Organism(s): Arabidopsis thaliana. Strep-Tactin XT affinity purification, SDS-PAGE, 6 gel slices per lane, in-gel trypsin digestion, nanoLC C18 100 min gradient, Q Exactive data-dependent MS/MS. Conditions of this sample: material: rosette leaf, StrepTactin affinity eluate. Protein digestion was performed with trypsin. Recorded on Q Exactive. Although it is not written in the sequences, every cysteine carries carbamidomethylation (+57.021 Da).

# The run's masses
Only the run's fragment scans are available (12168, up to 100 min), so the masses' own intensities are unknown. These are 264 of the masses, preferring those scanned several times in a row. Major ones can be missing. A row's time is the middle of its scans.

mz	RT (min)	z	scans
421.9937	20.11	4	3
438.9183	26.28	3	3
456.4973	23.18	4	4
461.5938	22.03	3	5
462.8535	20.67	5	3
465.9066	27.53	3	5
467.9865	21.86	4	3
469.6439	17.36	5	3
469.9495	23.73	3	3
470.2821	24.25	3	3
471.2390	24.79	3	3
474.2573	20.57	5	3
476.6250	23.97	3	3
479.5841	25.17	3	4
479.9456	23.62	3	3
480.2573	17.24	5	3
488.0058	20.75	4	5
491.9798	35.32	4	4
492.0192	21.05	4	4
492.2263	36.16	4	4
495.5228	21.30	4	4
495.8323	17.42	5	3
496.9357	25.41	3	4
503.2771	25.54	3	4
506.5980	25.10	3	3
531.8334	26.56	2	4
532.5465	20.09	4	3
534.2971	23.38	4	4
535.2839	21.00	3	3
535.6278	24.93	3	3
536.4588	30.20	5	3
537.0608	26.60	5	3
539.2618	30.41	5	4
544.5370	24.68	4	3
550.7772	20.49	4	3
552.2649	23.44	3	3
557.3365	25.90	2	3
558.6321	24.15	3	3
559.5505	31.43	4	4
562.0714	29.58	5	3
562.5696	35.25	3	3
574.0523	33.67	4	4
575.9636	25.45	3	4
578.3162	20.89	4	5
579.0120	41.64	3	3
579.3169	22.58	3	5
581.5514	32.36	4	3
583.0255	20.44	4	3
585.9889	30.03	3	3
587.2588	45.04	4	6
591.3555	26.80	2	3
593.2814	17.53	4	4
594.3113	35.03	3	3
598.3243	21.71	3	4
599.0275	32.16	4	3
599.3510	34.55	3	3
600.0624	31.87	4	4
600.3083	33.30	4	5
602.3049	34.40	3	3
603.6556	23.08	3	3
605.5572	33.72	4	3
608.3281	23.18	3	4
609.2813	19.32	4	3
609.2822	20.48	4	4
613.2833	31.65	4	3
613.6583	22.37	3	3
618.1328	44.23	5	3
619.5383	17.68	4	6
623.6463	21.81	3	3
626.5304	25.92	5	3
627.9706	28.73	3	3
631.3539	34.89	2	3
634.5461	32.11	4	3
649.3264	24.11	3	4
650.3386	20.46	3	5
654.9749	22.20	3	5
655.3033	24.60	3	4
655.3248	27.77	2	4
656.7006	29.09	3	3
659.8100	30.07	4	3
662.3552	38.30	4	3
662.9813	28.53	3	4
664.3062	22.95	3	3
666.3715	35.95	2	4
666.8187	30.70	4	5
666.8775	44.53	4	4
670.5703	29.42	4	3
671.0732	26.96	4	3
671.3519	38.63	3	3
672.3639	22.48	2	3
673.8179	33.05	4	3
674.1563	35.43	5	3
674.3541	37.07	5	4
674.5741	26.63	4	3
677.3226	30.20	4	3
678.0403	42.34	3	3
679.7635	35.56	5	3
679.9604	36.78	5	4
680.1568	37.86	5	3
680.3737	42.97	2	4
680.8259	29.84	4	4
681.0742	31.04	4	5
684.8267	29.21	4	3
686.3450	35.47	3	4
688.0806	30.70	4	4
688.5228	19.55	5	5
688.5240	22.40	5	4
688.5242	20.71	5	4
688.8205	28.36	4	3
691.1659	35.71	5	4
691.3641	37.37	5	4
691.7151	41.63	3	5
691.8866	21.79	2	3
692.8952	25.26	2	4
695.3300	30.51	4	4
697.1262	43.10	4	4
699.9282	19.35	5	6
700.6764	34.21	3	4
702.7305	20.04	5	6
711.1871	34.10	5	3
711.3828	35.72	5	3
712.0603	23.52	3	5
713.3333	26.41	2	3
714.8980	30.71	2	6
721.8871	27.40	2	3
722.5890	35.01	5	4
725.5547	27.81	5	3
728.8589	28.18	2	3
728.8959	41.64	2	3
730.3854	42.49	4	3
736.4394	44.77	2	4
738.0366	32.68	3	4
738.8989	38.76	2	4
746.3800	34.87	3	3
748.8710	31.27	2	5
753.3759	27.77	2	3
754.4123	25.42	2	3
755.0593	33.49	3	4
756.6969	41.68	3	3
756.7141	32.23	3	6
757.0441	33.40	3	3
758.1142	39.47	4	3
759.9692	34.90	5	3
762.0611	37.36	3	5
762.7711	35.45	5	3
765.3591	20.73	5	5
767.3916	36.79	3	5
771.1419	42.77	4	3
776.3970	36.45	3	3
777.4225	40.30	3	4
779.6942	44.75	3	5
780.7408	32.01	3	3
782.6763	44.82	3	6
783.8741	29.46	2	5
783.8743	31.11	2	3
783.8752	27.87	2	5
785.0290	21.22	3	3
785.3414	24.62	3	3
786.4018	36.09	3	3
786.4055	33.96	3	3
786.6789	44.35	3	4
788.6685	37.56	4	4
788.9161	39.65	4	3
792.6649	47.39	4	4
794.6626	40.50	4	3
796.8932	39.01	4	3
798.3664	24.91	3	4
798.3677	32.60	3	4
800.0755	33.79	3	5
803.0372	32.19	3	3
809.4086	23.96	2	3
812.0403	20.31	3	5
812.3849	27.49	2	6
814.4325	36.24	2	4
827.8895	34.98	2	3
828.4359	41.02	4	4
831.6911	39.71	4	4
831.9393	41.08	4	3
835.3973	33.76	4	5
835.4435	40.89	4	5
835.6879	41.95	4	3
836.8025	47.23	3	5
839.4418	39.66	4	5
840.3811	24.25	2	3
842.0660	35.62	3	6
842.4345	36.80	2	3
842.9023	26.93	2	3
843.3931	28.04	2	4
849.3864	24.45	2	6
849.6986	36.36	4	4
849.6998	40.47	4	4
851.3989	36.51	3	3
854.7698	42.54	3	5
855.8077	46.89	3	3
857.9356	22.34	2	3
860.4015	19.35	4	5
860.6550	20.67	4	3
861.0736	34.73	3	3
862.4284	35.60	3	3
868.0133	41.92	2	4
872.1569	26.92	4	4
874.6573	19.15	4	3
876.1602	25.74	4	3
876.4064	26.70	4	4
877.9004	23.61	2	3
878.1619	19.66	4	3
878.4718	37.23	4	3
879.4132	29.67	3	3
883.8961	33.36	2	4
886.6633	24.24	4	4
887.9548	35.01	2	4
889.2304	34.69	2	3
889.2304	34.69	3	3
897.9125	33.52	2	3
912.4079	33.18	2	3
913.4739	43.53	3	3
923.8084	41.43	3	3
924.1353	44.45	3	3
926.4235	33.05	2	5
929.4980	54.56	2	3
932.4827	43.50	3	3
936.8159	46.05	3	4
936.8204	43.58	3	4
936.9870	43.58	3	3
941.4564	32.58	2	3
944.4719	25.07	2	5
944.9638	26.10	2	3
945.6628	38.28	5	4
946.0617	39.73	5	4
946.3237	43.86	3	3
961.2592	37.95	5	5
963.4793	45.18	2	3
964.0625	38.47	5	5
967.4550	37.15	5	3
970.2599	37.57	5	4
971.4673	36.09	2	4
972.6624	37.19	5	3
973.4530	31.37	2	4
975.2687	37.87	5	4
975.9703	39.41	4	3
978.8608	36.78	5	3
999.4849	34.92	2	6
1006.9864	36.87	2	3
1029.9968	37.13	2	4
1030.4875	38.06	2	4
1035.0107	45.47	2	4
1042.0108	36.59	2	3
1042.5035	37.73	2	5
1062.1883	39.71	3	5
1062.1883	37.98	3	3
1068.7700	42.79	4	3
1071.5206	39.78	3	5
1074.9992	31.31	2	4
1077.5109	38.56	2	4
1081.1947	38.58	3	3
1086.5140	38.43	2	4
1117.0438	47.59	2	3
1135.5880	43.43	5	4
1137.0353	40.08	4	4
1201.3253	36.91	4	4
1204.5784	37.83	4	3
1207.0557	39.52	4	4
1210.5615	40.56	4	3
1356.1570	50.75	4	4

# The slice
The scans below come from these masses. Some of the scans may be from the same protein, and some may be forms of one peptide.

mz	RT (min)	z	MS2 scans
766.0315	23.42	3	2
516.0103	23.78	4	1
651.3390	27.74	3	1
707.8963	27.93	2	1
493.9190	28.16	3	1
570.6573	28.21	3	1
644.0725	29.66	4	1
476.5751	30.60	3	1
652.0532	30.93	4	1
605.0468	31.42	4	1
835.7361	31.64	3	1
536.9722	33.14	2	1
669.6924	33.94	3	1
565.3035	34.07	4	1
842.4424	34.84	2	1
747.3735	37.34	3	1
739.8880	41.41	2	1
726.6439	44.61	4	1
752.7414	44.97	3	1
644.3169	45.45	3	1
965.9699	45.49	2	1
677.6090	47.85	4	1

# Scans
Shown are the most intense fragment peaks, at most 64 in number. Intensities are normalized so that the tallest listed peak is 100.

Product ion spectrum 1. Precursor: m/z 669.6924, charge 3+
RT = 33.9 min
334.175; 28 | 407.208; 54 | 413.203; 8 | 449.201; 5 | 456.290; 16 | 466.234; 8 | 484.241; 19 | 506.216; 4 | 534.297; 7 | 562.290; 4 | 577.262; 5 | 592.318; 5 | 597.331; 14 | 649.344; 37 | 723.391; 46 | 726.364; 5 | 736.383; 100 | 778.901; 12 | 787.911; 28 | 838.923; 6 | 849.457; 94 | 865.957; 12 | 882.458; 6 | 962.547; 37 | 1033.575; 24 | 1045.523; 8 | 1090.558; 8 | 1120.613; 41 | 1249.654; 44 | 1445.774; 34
Marked peaks: y(8) (736.383), y(9) (849.457), y(4) (407.208), y(15)^2+ (723.391), y(13) (1249.654), y(12) (1120.613), y(10) (962.547), y(7) (649.344), y(15) (1445.774), y(16)^2+ (787.911), b(3) (334.175), y(11) (1033.575), int. PVESA (484.241), y(16)-H2O^2+ (778.901), y(18)^2+ (865.957), int. PVES (413.203), b(10) (1045.523), int. YGVE (449.201), y(6) (592.318), b(5) (562.290)
First choice: LYGVEPVESAILSGGKPGPH
Reliability: 0.99
Source protein: Cysteine synthase 1 (OASA1, P47998)

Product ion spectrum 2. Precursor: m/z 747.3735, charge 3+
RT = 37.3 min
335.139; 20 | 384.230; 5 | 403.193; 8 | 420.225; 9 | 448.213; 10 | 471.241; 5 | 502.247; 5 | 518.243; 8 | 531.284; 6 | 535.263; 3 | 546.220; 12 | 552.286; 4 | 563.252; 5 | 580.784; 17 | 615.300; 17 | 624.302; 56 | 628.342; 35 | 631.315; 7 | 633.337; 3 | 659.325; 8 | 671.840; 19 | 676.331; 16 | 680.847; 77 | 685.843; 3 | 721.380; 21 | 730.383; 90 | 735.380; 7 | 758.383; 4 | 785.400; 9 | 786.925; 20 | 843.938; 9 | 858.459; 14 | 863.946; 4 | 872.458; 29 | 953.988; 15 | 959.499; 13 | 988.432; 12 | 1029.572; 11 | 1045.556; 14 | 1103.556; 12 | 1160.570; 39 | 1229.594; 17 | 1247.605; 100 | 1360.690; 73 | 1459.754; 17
Marked peaks: no assignments
First choice: no peptide assigned

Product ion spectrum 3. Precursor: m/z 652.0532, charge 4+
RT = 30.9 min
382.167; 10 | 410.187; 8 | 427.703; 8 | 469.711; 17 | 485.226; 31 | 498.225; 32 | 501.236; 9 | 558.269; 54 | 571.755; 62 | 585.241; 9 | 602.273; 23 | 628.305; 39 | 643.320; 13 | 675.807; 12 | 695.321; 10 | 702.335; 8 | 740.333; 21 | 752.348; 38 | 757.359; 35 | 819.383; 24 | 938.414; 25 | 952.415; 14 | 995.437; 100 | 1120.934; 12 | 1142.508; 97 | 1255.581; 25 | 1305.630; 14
Marked peaks: y(9) (995.437), y(10) (1142.508), y(10)^2+ (571.755), y(4) (558.269), y(11)^2+ (628.305), y(6) (752.348), b(6) (757.359), y(9)^2+ (498.225), b(8)^2+ (485.226), y(8) (938.414), y(11) (1255.581), b(10)^2+ (602.273), b(6)-NH3 (740.333), y(8)^2+ (469.711), b(8)-NH3 (952.415), b(5) (643.320), b(11)^2+ (675.807), y(5) (695.321), y(3) (501.236), b(7)^2+ (427.703)
First choice: DRQKDNPDYAFLFGGEGHGYYR
Reliability: 0.99
Source protein: SUPPRESSOR-OF-WHITE-APRICOT/SURP RNA-binding domain containing protein 1 (SWAP1, O49570)

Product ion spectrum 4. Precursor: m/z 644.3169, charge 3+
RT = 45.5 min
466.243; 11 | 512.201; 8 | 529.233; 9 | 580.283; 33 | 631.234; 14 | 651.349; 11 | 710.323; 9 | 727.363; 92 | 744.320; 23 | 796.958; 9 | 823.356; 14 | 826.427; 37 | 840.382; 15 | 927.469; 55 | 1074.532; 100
Marked peaks: y(8) (1074.532), y(5) (727.363), y(7) (927.469), y(6) (826.427), y(4) (580.283), b(7) (744.320), b(8)-NH3 (840.382), b(6) (631.234), y(3) (466.243), y(5)-NH3 (710.323)
First choice: NTDGENLLFTVFNQYR
Reliability: 0.99
Source protein: Uncharacterized GPI-anchored protein At5g19240 (At5g19240, Q84VZ5)

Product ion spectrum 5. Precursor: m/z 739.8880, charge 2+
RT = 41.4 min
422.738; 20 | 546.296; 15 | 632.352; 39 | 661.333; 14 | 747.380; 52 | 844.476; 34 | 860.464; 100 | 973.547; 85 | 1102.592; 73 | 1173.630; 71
Marked peaks: y(7) (860.464), y(8) (973.547), y(9) (1102.592), y(10) (1173.630), y(6) (747.380), y(5) (632.352)
First choice: TGFAELIDFNPVR
Reliability: 0.99
Source protein: Galactokinase (GAL1, Q9SEE5)

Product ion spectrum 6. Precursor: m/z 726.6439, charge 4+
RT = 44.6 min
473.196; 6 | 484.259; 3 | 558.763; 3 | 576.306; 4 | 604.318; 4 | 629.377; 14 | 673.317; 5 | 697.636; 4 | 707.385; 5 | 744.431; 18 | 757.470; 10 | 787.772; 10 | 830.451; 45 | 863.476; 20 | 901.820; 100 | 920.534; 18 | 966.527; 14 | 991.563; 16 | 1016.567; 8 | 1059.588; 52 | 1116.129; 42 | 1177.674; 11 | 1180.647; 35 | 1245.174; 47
Marked peaks: y(24)^3+ (901.820), y(19)^2+ (1059.588), y(22)^2+ (1245.174), y(22)^3+ (830.451), y(20)^2+ (1116.129), y(21)^2+ (1180.647), y(23)^3+ (863.476), y(20)^3+ (744.431), y(8) (920.534), y(9) (991.563), y(6) (629.377), y(17)^2+ (966.527), y(11) (1177.674), y(7) (757.470), b(6) (673.317)
First choice: TVDVEELSVEERNLLSVAYKNVIGAR
Reliability: 0.90
Source protein: 14-3-3-like protein GF14 psi (GRF3, P42644)

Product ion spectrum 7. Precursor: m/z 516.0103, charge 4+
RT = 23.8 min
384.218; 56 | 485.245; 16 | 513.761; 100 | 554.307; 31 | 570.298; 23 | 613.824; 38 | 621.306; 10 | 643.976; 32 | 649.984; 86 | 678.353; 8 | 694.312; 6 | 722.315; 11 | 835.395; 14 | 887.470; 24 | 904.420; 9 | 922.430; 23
Marked peaks: y(10)^2+ (513.761), y(18)^3+ (649.984), y(7)^2+ (384.218), y(12)^2+ (613.824), y(5) (554.307), y(11)^2+ (570.298), b(8) (922.430), y(9)^2+ (485.245), b(7) (835.395), b(8)-H2O (904.420)
First choice: LSSRDFESLGSDGRPGPQR
Reliability: 0.90
Source protein: RNA-binding protein Y14 (Y14, F4I9J7)

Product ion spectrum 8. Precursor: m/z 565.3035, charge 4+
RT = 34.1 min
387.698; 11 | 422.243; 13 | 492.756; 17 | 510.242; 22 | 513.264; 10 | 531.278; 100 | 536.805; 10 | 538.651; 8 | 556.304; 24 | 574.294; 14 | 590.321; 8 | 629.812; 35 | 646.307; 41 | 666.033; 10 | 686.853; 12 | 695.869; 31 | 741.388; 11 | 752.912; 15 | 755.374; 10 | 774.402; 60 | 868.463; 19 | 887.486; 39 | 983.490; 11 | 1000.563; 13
Marked peaks: y(5) (531.278), y(7) (774.402), y(6) (646.307), y(8) (887.486), b(10)^2+ (629.812), y(12)^2+ (695.869), y(10)-NH3^2+ (556.304), b(4)-H2O (510.242), b(7) (868.463), y(9) (1000.563), y(12)-H2O^2+ (686.853), y(7)^2+ (387.698), b(8) (983.490), y(17)^3+ (666.033), b(6) (755.374), y(5)-H2O (513.264)
First choice: DFKHLNLDFQLIKDPETGK
Reliability: 0.99
Source protein: Large ribosomal subunit protein uL6z/uL6y (RPL9B, P49209)

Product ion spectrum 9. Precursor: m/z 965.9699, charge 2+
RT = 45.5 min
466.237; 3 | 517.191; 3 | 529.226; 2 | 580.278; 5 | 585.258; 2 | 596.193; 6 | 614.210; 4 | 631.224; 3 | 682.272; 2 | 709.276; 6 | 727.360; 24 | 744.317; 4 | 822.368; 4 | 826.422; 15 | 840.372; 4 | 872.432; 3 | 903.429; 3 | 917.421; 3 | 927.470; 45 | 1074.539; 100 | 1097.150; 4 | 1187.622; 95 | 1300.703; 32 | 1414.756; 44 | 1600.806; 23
The same neutral mass as scan 4, in a different charge state and at about the same time. The peaks in common include scan 4's b(6), b(7), y(3), y(4), y(5), y(6), y(7) and y(8).
Marked peaks: y(8) (1074.539), y(9) (1187.622), y(7) (927.470), y(11) (1414.756), y(10) (1300.703), y(5) (727.360), y(13) (1600.806), y(6) (826.422), y(4) (580.278), b(7) (744.317), b(8)-NH3 (840.372), b(6)-NH3 (614.210), b(5) (517.191), y(3) (466.237), b(6) (631.224)
First choice: NTDGENLLFTVFNQYR
Reliability: 0.99
Source protein: Uncharacterized GPI-anchored protein At5g19240 (At5g19240, Q84VZ5)

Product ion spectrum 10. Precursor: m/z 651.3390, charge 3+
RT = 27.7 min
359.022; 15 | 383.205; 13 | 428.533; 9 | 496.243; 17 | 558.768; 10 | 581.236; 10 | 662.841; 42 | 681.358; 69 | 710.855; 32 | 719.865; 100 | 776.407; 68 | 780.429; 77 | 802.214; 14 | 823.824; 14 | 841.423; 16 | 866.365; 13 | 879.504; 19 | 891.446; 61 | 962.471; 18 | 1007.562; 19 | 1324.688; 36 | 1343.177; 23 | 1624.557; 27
Marked peaks: y(13)^2+ (719.865), y(7) (780.429), y(6) (681.358), y(14)^2+ (776.407), y(16)^2+ (891.446), y(12)^2+ (662.841), y(12) (1324.688), y(13)-H2O^2+ (710.855), y(9) (1007.562), y(8) (879.504), y(4) (496.243)
First choice: VATEINSTEQVVGKFDSK
Reliability: 0.99
Source protein: Magnesium-chelatase subunit ChlI-1, chloroplastic (CHLI1, P16127)

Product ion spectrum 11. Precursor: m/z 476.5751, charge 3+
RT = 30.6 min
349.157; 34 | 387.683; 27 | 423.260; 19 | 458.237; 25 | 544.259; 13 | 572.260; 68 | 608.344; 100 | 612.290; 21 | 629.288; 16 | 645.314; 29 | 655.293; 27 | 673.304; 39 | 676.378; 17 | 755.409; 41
Marked peaks: y(5) (608.344), b(4) (572.260), y(6) (755.409), b(5) (673.304), a(5) (645.314), b(5)-H2O (655.293), y(3) (423.260), a(4) (544.259)
First choice: RDWNTFGQYLK
Reliability: 0.90
Source protein: Protein LIGHT-DEPENDENT SHORT HYPOCOTYLS 10 (LSH10, Q9S7R3)

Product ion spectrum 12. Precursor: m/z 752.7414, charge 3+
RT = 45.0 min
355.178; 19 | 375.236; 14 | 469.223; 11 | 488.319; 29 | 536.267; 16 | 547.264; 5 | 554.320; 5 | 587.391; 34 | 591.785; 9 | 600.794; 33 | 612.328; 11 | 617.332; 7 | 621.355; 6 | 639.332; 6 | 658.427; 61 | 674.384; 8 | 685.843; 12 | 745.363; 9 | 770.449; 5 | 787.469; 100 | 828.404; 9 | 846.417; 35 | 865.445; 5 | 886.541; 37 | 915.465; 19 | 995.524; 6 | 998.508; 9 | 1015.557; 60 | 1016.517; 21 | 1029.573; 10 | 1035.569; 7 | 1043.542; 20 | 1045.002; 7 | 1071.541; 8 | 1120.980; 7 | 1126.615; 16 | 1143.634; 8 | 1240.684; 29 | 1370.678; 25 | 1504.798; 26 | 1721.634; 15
Marked peaks: y(7) (787.469), y(6) (658.427), y(8) (886.541), y(5) (587.391), y(4) (488.319), y(11) (1240.684), y(13) (1504.798), b(12) (1370.678), b(9) (1016.517), y(18)^2+ (1043.542), b(8) (915.465), y(10)-NH3 (1126.615), y(3) (375.236), b(12)^2+ (685.843), y(11)-NH3^2+ (612.328), int. PAYH (469.223), b(9)-H2O (998.508), int. PAYHLY (745.363), y(10) (1143.634), b(6) (639.332), y(7)-NH3 (770.449)
First choice: VAPAYHLYTPQEVEAVISRL
Reliability: 0.99
Source protein: Proteasome subunit alpha type-5-B (PAE2, Q42134)

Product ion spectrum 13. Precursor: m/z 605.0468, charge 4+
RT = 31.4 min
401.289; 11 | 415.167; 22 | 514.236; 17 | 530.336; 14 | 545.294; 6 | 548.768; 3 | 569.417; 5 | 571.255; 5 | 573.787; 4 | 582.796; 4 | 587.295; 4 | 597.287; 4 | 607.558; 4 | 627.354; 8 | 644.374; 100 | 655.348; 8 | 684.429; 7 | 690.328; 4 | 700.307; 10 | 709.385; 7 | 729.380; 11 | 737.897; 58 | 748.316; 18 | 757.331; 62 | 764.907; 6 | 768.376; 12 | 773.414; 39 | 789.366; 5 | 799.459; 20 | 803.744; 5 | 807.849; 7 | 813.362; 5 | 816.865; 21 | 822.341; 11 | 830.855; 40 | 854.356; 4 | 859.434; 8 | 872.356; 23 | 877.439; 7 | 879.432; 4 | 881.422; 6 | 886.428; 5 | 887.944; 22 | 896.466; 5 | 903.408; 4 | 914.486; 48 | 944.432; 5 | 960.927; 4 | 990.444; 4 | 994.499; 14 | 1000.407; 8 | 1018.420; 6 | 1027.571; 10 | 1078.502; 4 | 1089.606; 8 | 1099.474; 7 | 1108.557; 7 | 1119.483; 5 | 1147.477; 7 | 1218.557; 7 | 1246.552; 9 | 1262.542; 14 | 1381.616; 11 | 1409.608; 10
Marked peaks: y(5) (644.374), b(7) (757.331), y(12)^2+ (737.897), b(15)^2+ (830.855), y(13)^2+ (773.414), b(8) (872.356), b(3) (415.167), y(16)^2+ (887.944), b(14)-H2O^2+ (748.316), b(4) (514.236), y(4) (530.336), y(20)^3+ (768.376), y(12)-NH3^2+ (729.380), y(3) (401.289), b(15)-NH3^2+ (822.341), b(6) (700.307), y(5)-NH3 (627.354), b(10) (1000.407), y(15)^2+ (859.434), y(11)^2+ (709.385), y(13)-NH3^2+ (764.907), b(17)^2+ (944.432), y(16)-NH3^2+ (879.432), b(8)-H2O (854.356)
First choice: NHYVEGGDAGNRENFINELIR
Reliability: 0.99
Source protein: Large ribosomal subunit protein uL30y (RPL7B, P60040)

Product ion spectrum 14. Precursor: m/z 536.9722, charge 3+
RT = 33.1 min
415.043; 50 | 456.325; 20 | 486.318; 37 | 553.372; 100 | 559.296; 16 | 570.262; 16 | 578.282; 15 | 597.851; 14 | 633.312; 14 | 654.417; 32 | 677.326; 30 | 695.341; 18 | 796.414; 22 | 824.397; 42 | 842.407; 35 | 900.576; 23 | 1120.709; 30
Marked peaks: y(5) (553.372), b(7)-H2O (824.397), b(7) (842.407), y(6) (654.417), b(6)-H2O (677.326), y(4) (456.325), b(6) (695.341)
First choice: EVLHTDFLTPPIVK
Reliability: 0.90
Source protein: hypothetical protein (AT9943_LOCUS3775, A0A7G2E1W3)

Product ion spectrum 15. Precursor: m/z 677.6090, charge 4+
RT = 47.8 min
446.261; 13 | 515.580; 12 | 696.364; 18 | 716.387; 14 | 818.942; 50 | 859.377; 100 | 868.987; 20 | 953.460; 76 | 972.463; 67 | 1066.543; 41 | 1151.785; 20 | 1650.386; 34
Marked peaks: b(8) (859.377), y(9) (953.460), b(9) (972.463), y(15)^2+ (818.942), y(10) (1066.543), b(16)-H2O^2+ (868.987), y(6) (696.364), y(4) (446.261)
First choice: KTDAQADEIVTVEKLIGEAYSAIDK
Reliability: 0.90
Source protein: Small ribosomal subunit protein bS20c (AT9943_LOCUS11094, A0A7G2ELT2)

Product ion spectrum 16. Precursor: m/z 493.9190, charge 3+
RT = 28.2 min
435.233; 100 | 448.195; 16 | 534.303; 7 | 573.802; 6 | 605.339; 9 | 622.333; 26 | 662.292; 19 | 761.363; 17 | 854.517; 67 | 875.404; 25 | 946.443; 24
Marked peaks: y(3) (435.233), b(7) (875.404), b(8) (946.443), b(5) (662.292), b(6) (761.363), b(3) (448.195), y(5) (605.339), y(4) (534.303)
First choice: FYHVDVNAVPYR
Reliability: 0.99
Source protein: Thioredoxin-like 3-2, chloroplastic (WCRKC2, Q8VZT6)

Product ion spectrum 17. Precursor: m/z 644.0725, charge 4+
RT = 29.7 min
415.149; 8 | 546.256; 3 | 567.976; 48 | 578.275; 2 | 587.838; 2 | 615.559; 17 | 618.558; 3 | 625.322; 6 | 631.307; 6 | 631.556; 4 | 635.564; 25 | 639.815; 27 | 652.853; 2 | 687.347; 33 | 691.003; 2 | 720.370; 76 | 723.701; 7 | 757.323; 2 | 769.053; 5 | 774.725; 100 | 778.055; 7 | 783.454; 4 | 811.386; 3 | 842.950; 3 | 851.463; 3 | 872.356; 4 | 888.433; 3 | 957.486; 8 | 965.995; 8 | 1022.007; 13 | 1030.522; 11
Against scan 13, this peptide measures about 156.10 Da heavier. Shared peaks include scan 13's b(7) and b(8). Moved by the same mass, divided by the ion's charge: that scan's y(13)^2+ to 851.463 (y(14)^2+ here), y(16)^2+ to 965.995 (y(17)^2+ here).
Marked peaks: y(20)^3+ (774.725), y(19)^3+ (720.370), y(14)^3+ (567.976), y(18)^3+ (687.347), p-NH3^4+ (639.815), y(21)^4+ (615.559), y(18)-NH3^2+ (1022.007), y(18)^2+ (1030.522), y(17)-NH3^2+ (957.486), y(17)^2+ (965.995), y(16)^3+ (625.322), b(8) (872.356), y(6)-NH3 (783.454), y(14)^2+ (851.463), y(14)-NH3^2+ (842.950), y(9)^2+ (587.838), b(7) (757.323)
First choice: NHYVEGGDAGNRENFINELIRR
Reliability: 0.90
Source protein: Large ribosomal subunit protein uL30y (RPL7B, P60040)

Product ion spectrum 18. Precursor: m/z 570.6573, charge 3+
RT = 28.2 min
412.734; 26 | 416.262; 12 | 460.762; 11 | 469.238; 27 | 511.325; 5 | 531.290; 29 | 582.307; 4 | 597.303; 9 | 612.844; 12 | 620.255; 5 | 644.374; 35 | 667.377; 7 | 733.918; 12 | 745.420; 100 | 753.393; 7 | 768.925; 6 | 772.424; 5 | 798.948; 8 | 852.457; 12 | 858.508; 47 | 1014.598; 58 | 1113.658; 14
Marked peaks: y(6) (745.420), y(9) (1014.598), y(7) (858.508), y(5) (644.374), y(4) (531.290), y(10) (1113.658), y(3) (416.262), y(13)-H2O^2+ (733.918), b(8) (852.457), b(5) (597.303), b(7) (753.393)
First choice: PQQDKVGVITIDQLR
Reliability: 0.99
Source protein: Large ribosomal subunit protein uL11c (RPL11, Q9MAP3)

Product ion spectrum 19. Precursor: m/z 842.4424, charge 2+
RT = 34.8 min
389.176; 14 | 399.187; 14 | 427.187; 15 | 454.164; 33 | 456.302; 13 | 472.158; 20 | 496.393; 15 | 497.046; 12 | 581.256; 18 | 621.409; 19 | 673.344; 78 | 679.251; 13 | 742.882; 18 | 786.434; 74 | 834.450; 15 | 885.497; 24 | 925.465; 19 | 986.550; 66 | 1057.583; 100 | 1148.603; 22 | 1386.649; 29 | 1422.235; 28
Marked peaks: y(9) (1057.583), y(5) (673.344), y(6) (786.434), y(8) (986.550), y(7) (885.497)
First choice: VTPDDVATVIPNCLR(me)
Reliability: 0.35
Source protein: Magnesium-chelatase subunit ChlI-1, chloroplastic (CHLI1, P16127), if the peptide is right

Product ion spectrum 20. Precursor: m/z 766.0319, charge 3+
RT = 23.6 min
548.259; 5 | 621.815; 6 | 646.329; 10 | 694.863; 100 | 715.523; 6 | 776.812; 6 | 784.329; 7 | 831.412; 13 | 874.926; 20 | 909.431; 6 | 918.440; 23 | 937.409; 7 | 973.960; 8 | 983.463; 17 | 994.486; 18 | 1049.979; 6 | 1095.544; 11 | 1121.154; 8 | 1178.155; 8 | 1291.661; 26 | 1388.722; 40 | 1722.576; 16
Marked peaks: y(12)^2+ (694.863), y(12) (1388.722), y(11) (1291.661), y(17)^2+ (918.440), y(16)^2+ (874.926), y(8) (994.486), y(15)^2+ (831.412), y(9) (1095.544), y(11)^2+ (646.329), y(18)-H2O^2+ (973.960), y(17)-H2O^2+ (909.431)
First choice: SLMESSGSEPPVTPSRYESQK
Reliability: 0.90
Source protein: Protein LIGHT-DEPENDENT SHORT HYPOCOTYLS 10 (LSH10, Q9S7R3)

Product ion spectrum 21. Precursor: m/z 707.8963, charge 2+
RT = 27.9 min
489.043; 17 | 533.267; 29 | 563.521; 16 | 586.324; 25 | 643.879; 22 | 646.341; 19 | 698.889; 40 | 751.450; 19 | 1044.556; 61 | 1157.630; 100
Marked peaks: y(10) (1157.630), y(9) (1044.556), p-H2O^2+ (698.889), y(4) (533.267), b(7)-H2O (751.450), y(5) (646.341)
First choice: EKLGDILIQEEK
Reliability: 0.90
Source protein: hypothetical protein (AT9943_LOCUS3775, A0A7G2E1W3)

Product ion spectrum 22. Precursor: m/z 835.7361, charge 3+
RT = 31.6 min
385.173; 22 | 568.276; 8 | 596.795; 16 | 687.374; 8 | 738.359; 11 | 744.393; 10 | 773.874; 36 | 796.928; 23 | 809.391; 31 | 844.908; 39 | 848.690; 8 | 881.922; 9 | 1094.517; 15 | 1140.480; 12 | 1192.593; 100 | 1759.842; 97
Marked peaks: b(10) (1192.593), b(17) (1759.842), b(16)^2+ (844.908), b(14)^2+ (773.874), b(15)^2+ (809.391), int. APSE (385.173), b(10)^2+ (596.795), y(21)-H2O^2+ (1094.517), b(13)^2+ (738.359), b(7) (744.393)
First choice: AVEIHHGWYVPDAAAAAPSEAVPM(ox)
Reliability: 0.85
Source protein: Small ribosomal subunit protein bS20c (AT9943_LOCUS11094, A0A7G2ELT2)

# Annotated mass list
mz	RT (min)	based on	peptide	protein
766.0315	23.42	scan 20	SLMESSGSEPPVTPSRYESQK	LSH10
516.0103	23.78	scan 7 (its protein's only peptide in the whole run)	LSSRDFESLGSDGRPGPQR	Y14 (rests on one peptide)
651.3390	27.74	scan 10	VATEINSTEQVVGKFDSK	CHLI1
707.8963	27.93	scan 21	EKLGDILIQEEK	hypothetical protein (A0A7G2E1W3)
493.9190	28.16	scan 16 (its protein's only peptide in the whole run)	FYHVDVNAVPYR	WCRKC2 (rests on one peptide)
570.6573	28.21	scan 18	PQQDKVGVITIDQLR	RPL11
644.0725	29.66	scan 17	NHYVEGGDAGNRENFINELIRR	RPL7B
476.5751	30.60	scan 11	RDWNTFGQYLK	LSH10
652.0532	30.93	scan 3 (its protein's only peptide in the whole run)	DRQKDNPDYAFLFGGEGHGYYR	SWAP1 (rests on one peptide)
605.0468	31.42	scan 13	NHYVEGGDAGNRENFINELIR	RPL7B
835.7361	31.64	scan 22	AVEIHHGWYVPDAAAAAPSEAVPM(ox)	Small ribosomal subunit protein bS20c (A0A7G2ELT2)
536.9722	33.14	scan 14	EVLHTDFLTPPIVK	hypothetical protein (A0A7G2E1W3)
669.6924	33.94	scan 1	LYGVEPVESAILSGGKPGPH	OASA1
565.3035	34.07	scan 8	DFKHLNLDFQLIKDPETGK	RPL9B
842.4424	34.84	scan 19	VTPDDVATVIPNCLR(me) (only a guess)	CHLI1, if the peptide is right
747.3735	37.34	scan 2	unknown	-
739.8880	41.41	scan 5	TGFAELIDFNPVR	GAL1
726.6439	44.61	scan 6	TVDVEELSVEERNLLSVAYKNVIGAR	GRF3
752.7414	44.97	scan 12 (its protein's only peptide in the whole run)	VAPAYHLYTPQEVEAVISRL	PAE2 (rests on one peptide)
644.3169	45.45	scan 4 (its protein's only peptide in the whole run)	NTDGENLLFTVFNQYR	At5g19240 (rests on one peptide)
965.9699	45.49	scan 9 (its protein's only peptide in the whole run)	NTDGENLLFTVFNQYR	At5g19240 (rests on one peptide)
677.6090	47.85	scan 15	KTDAQADEIVTVEKLIGEAYSAIDK	Small ribosomal subunit protein bS20c (A0A7G2ELT2)

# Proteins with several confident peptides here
- Scans 11 and 20: 2 peptides of Protein LIGHT-DEPENDENT SHORT HYPOCOTYLS 10 (LSH10, Q9S7R3). These scans cover residues 10-30 and 32-42 of its 177 residues.
- Scans 13 and 17: 2 peptides of Large ribosomal subunit protein uL30y (RPL7B, P60040). These scans cover residues 219-240 of its 242 residues.
- Scans 14 and 21: 2 peptides of hypothetical protein (AT9943_LOCUS3775, A0A7G2E1W3). These scans cover residues 546-559 and 621-632 of its 760 residues.
- Scans 15 and 22: 2 peptides of Small ribosomal subunit protein bS20c (AT9943_LOCUS11094, A0A7G2ELT2). These scans cover residues 963-987 and 1012-1035 of its 1037 residues.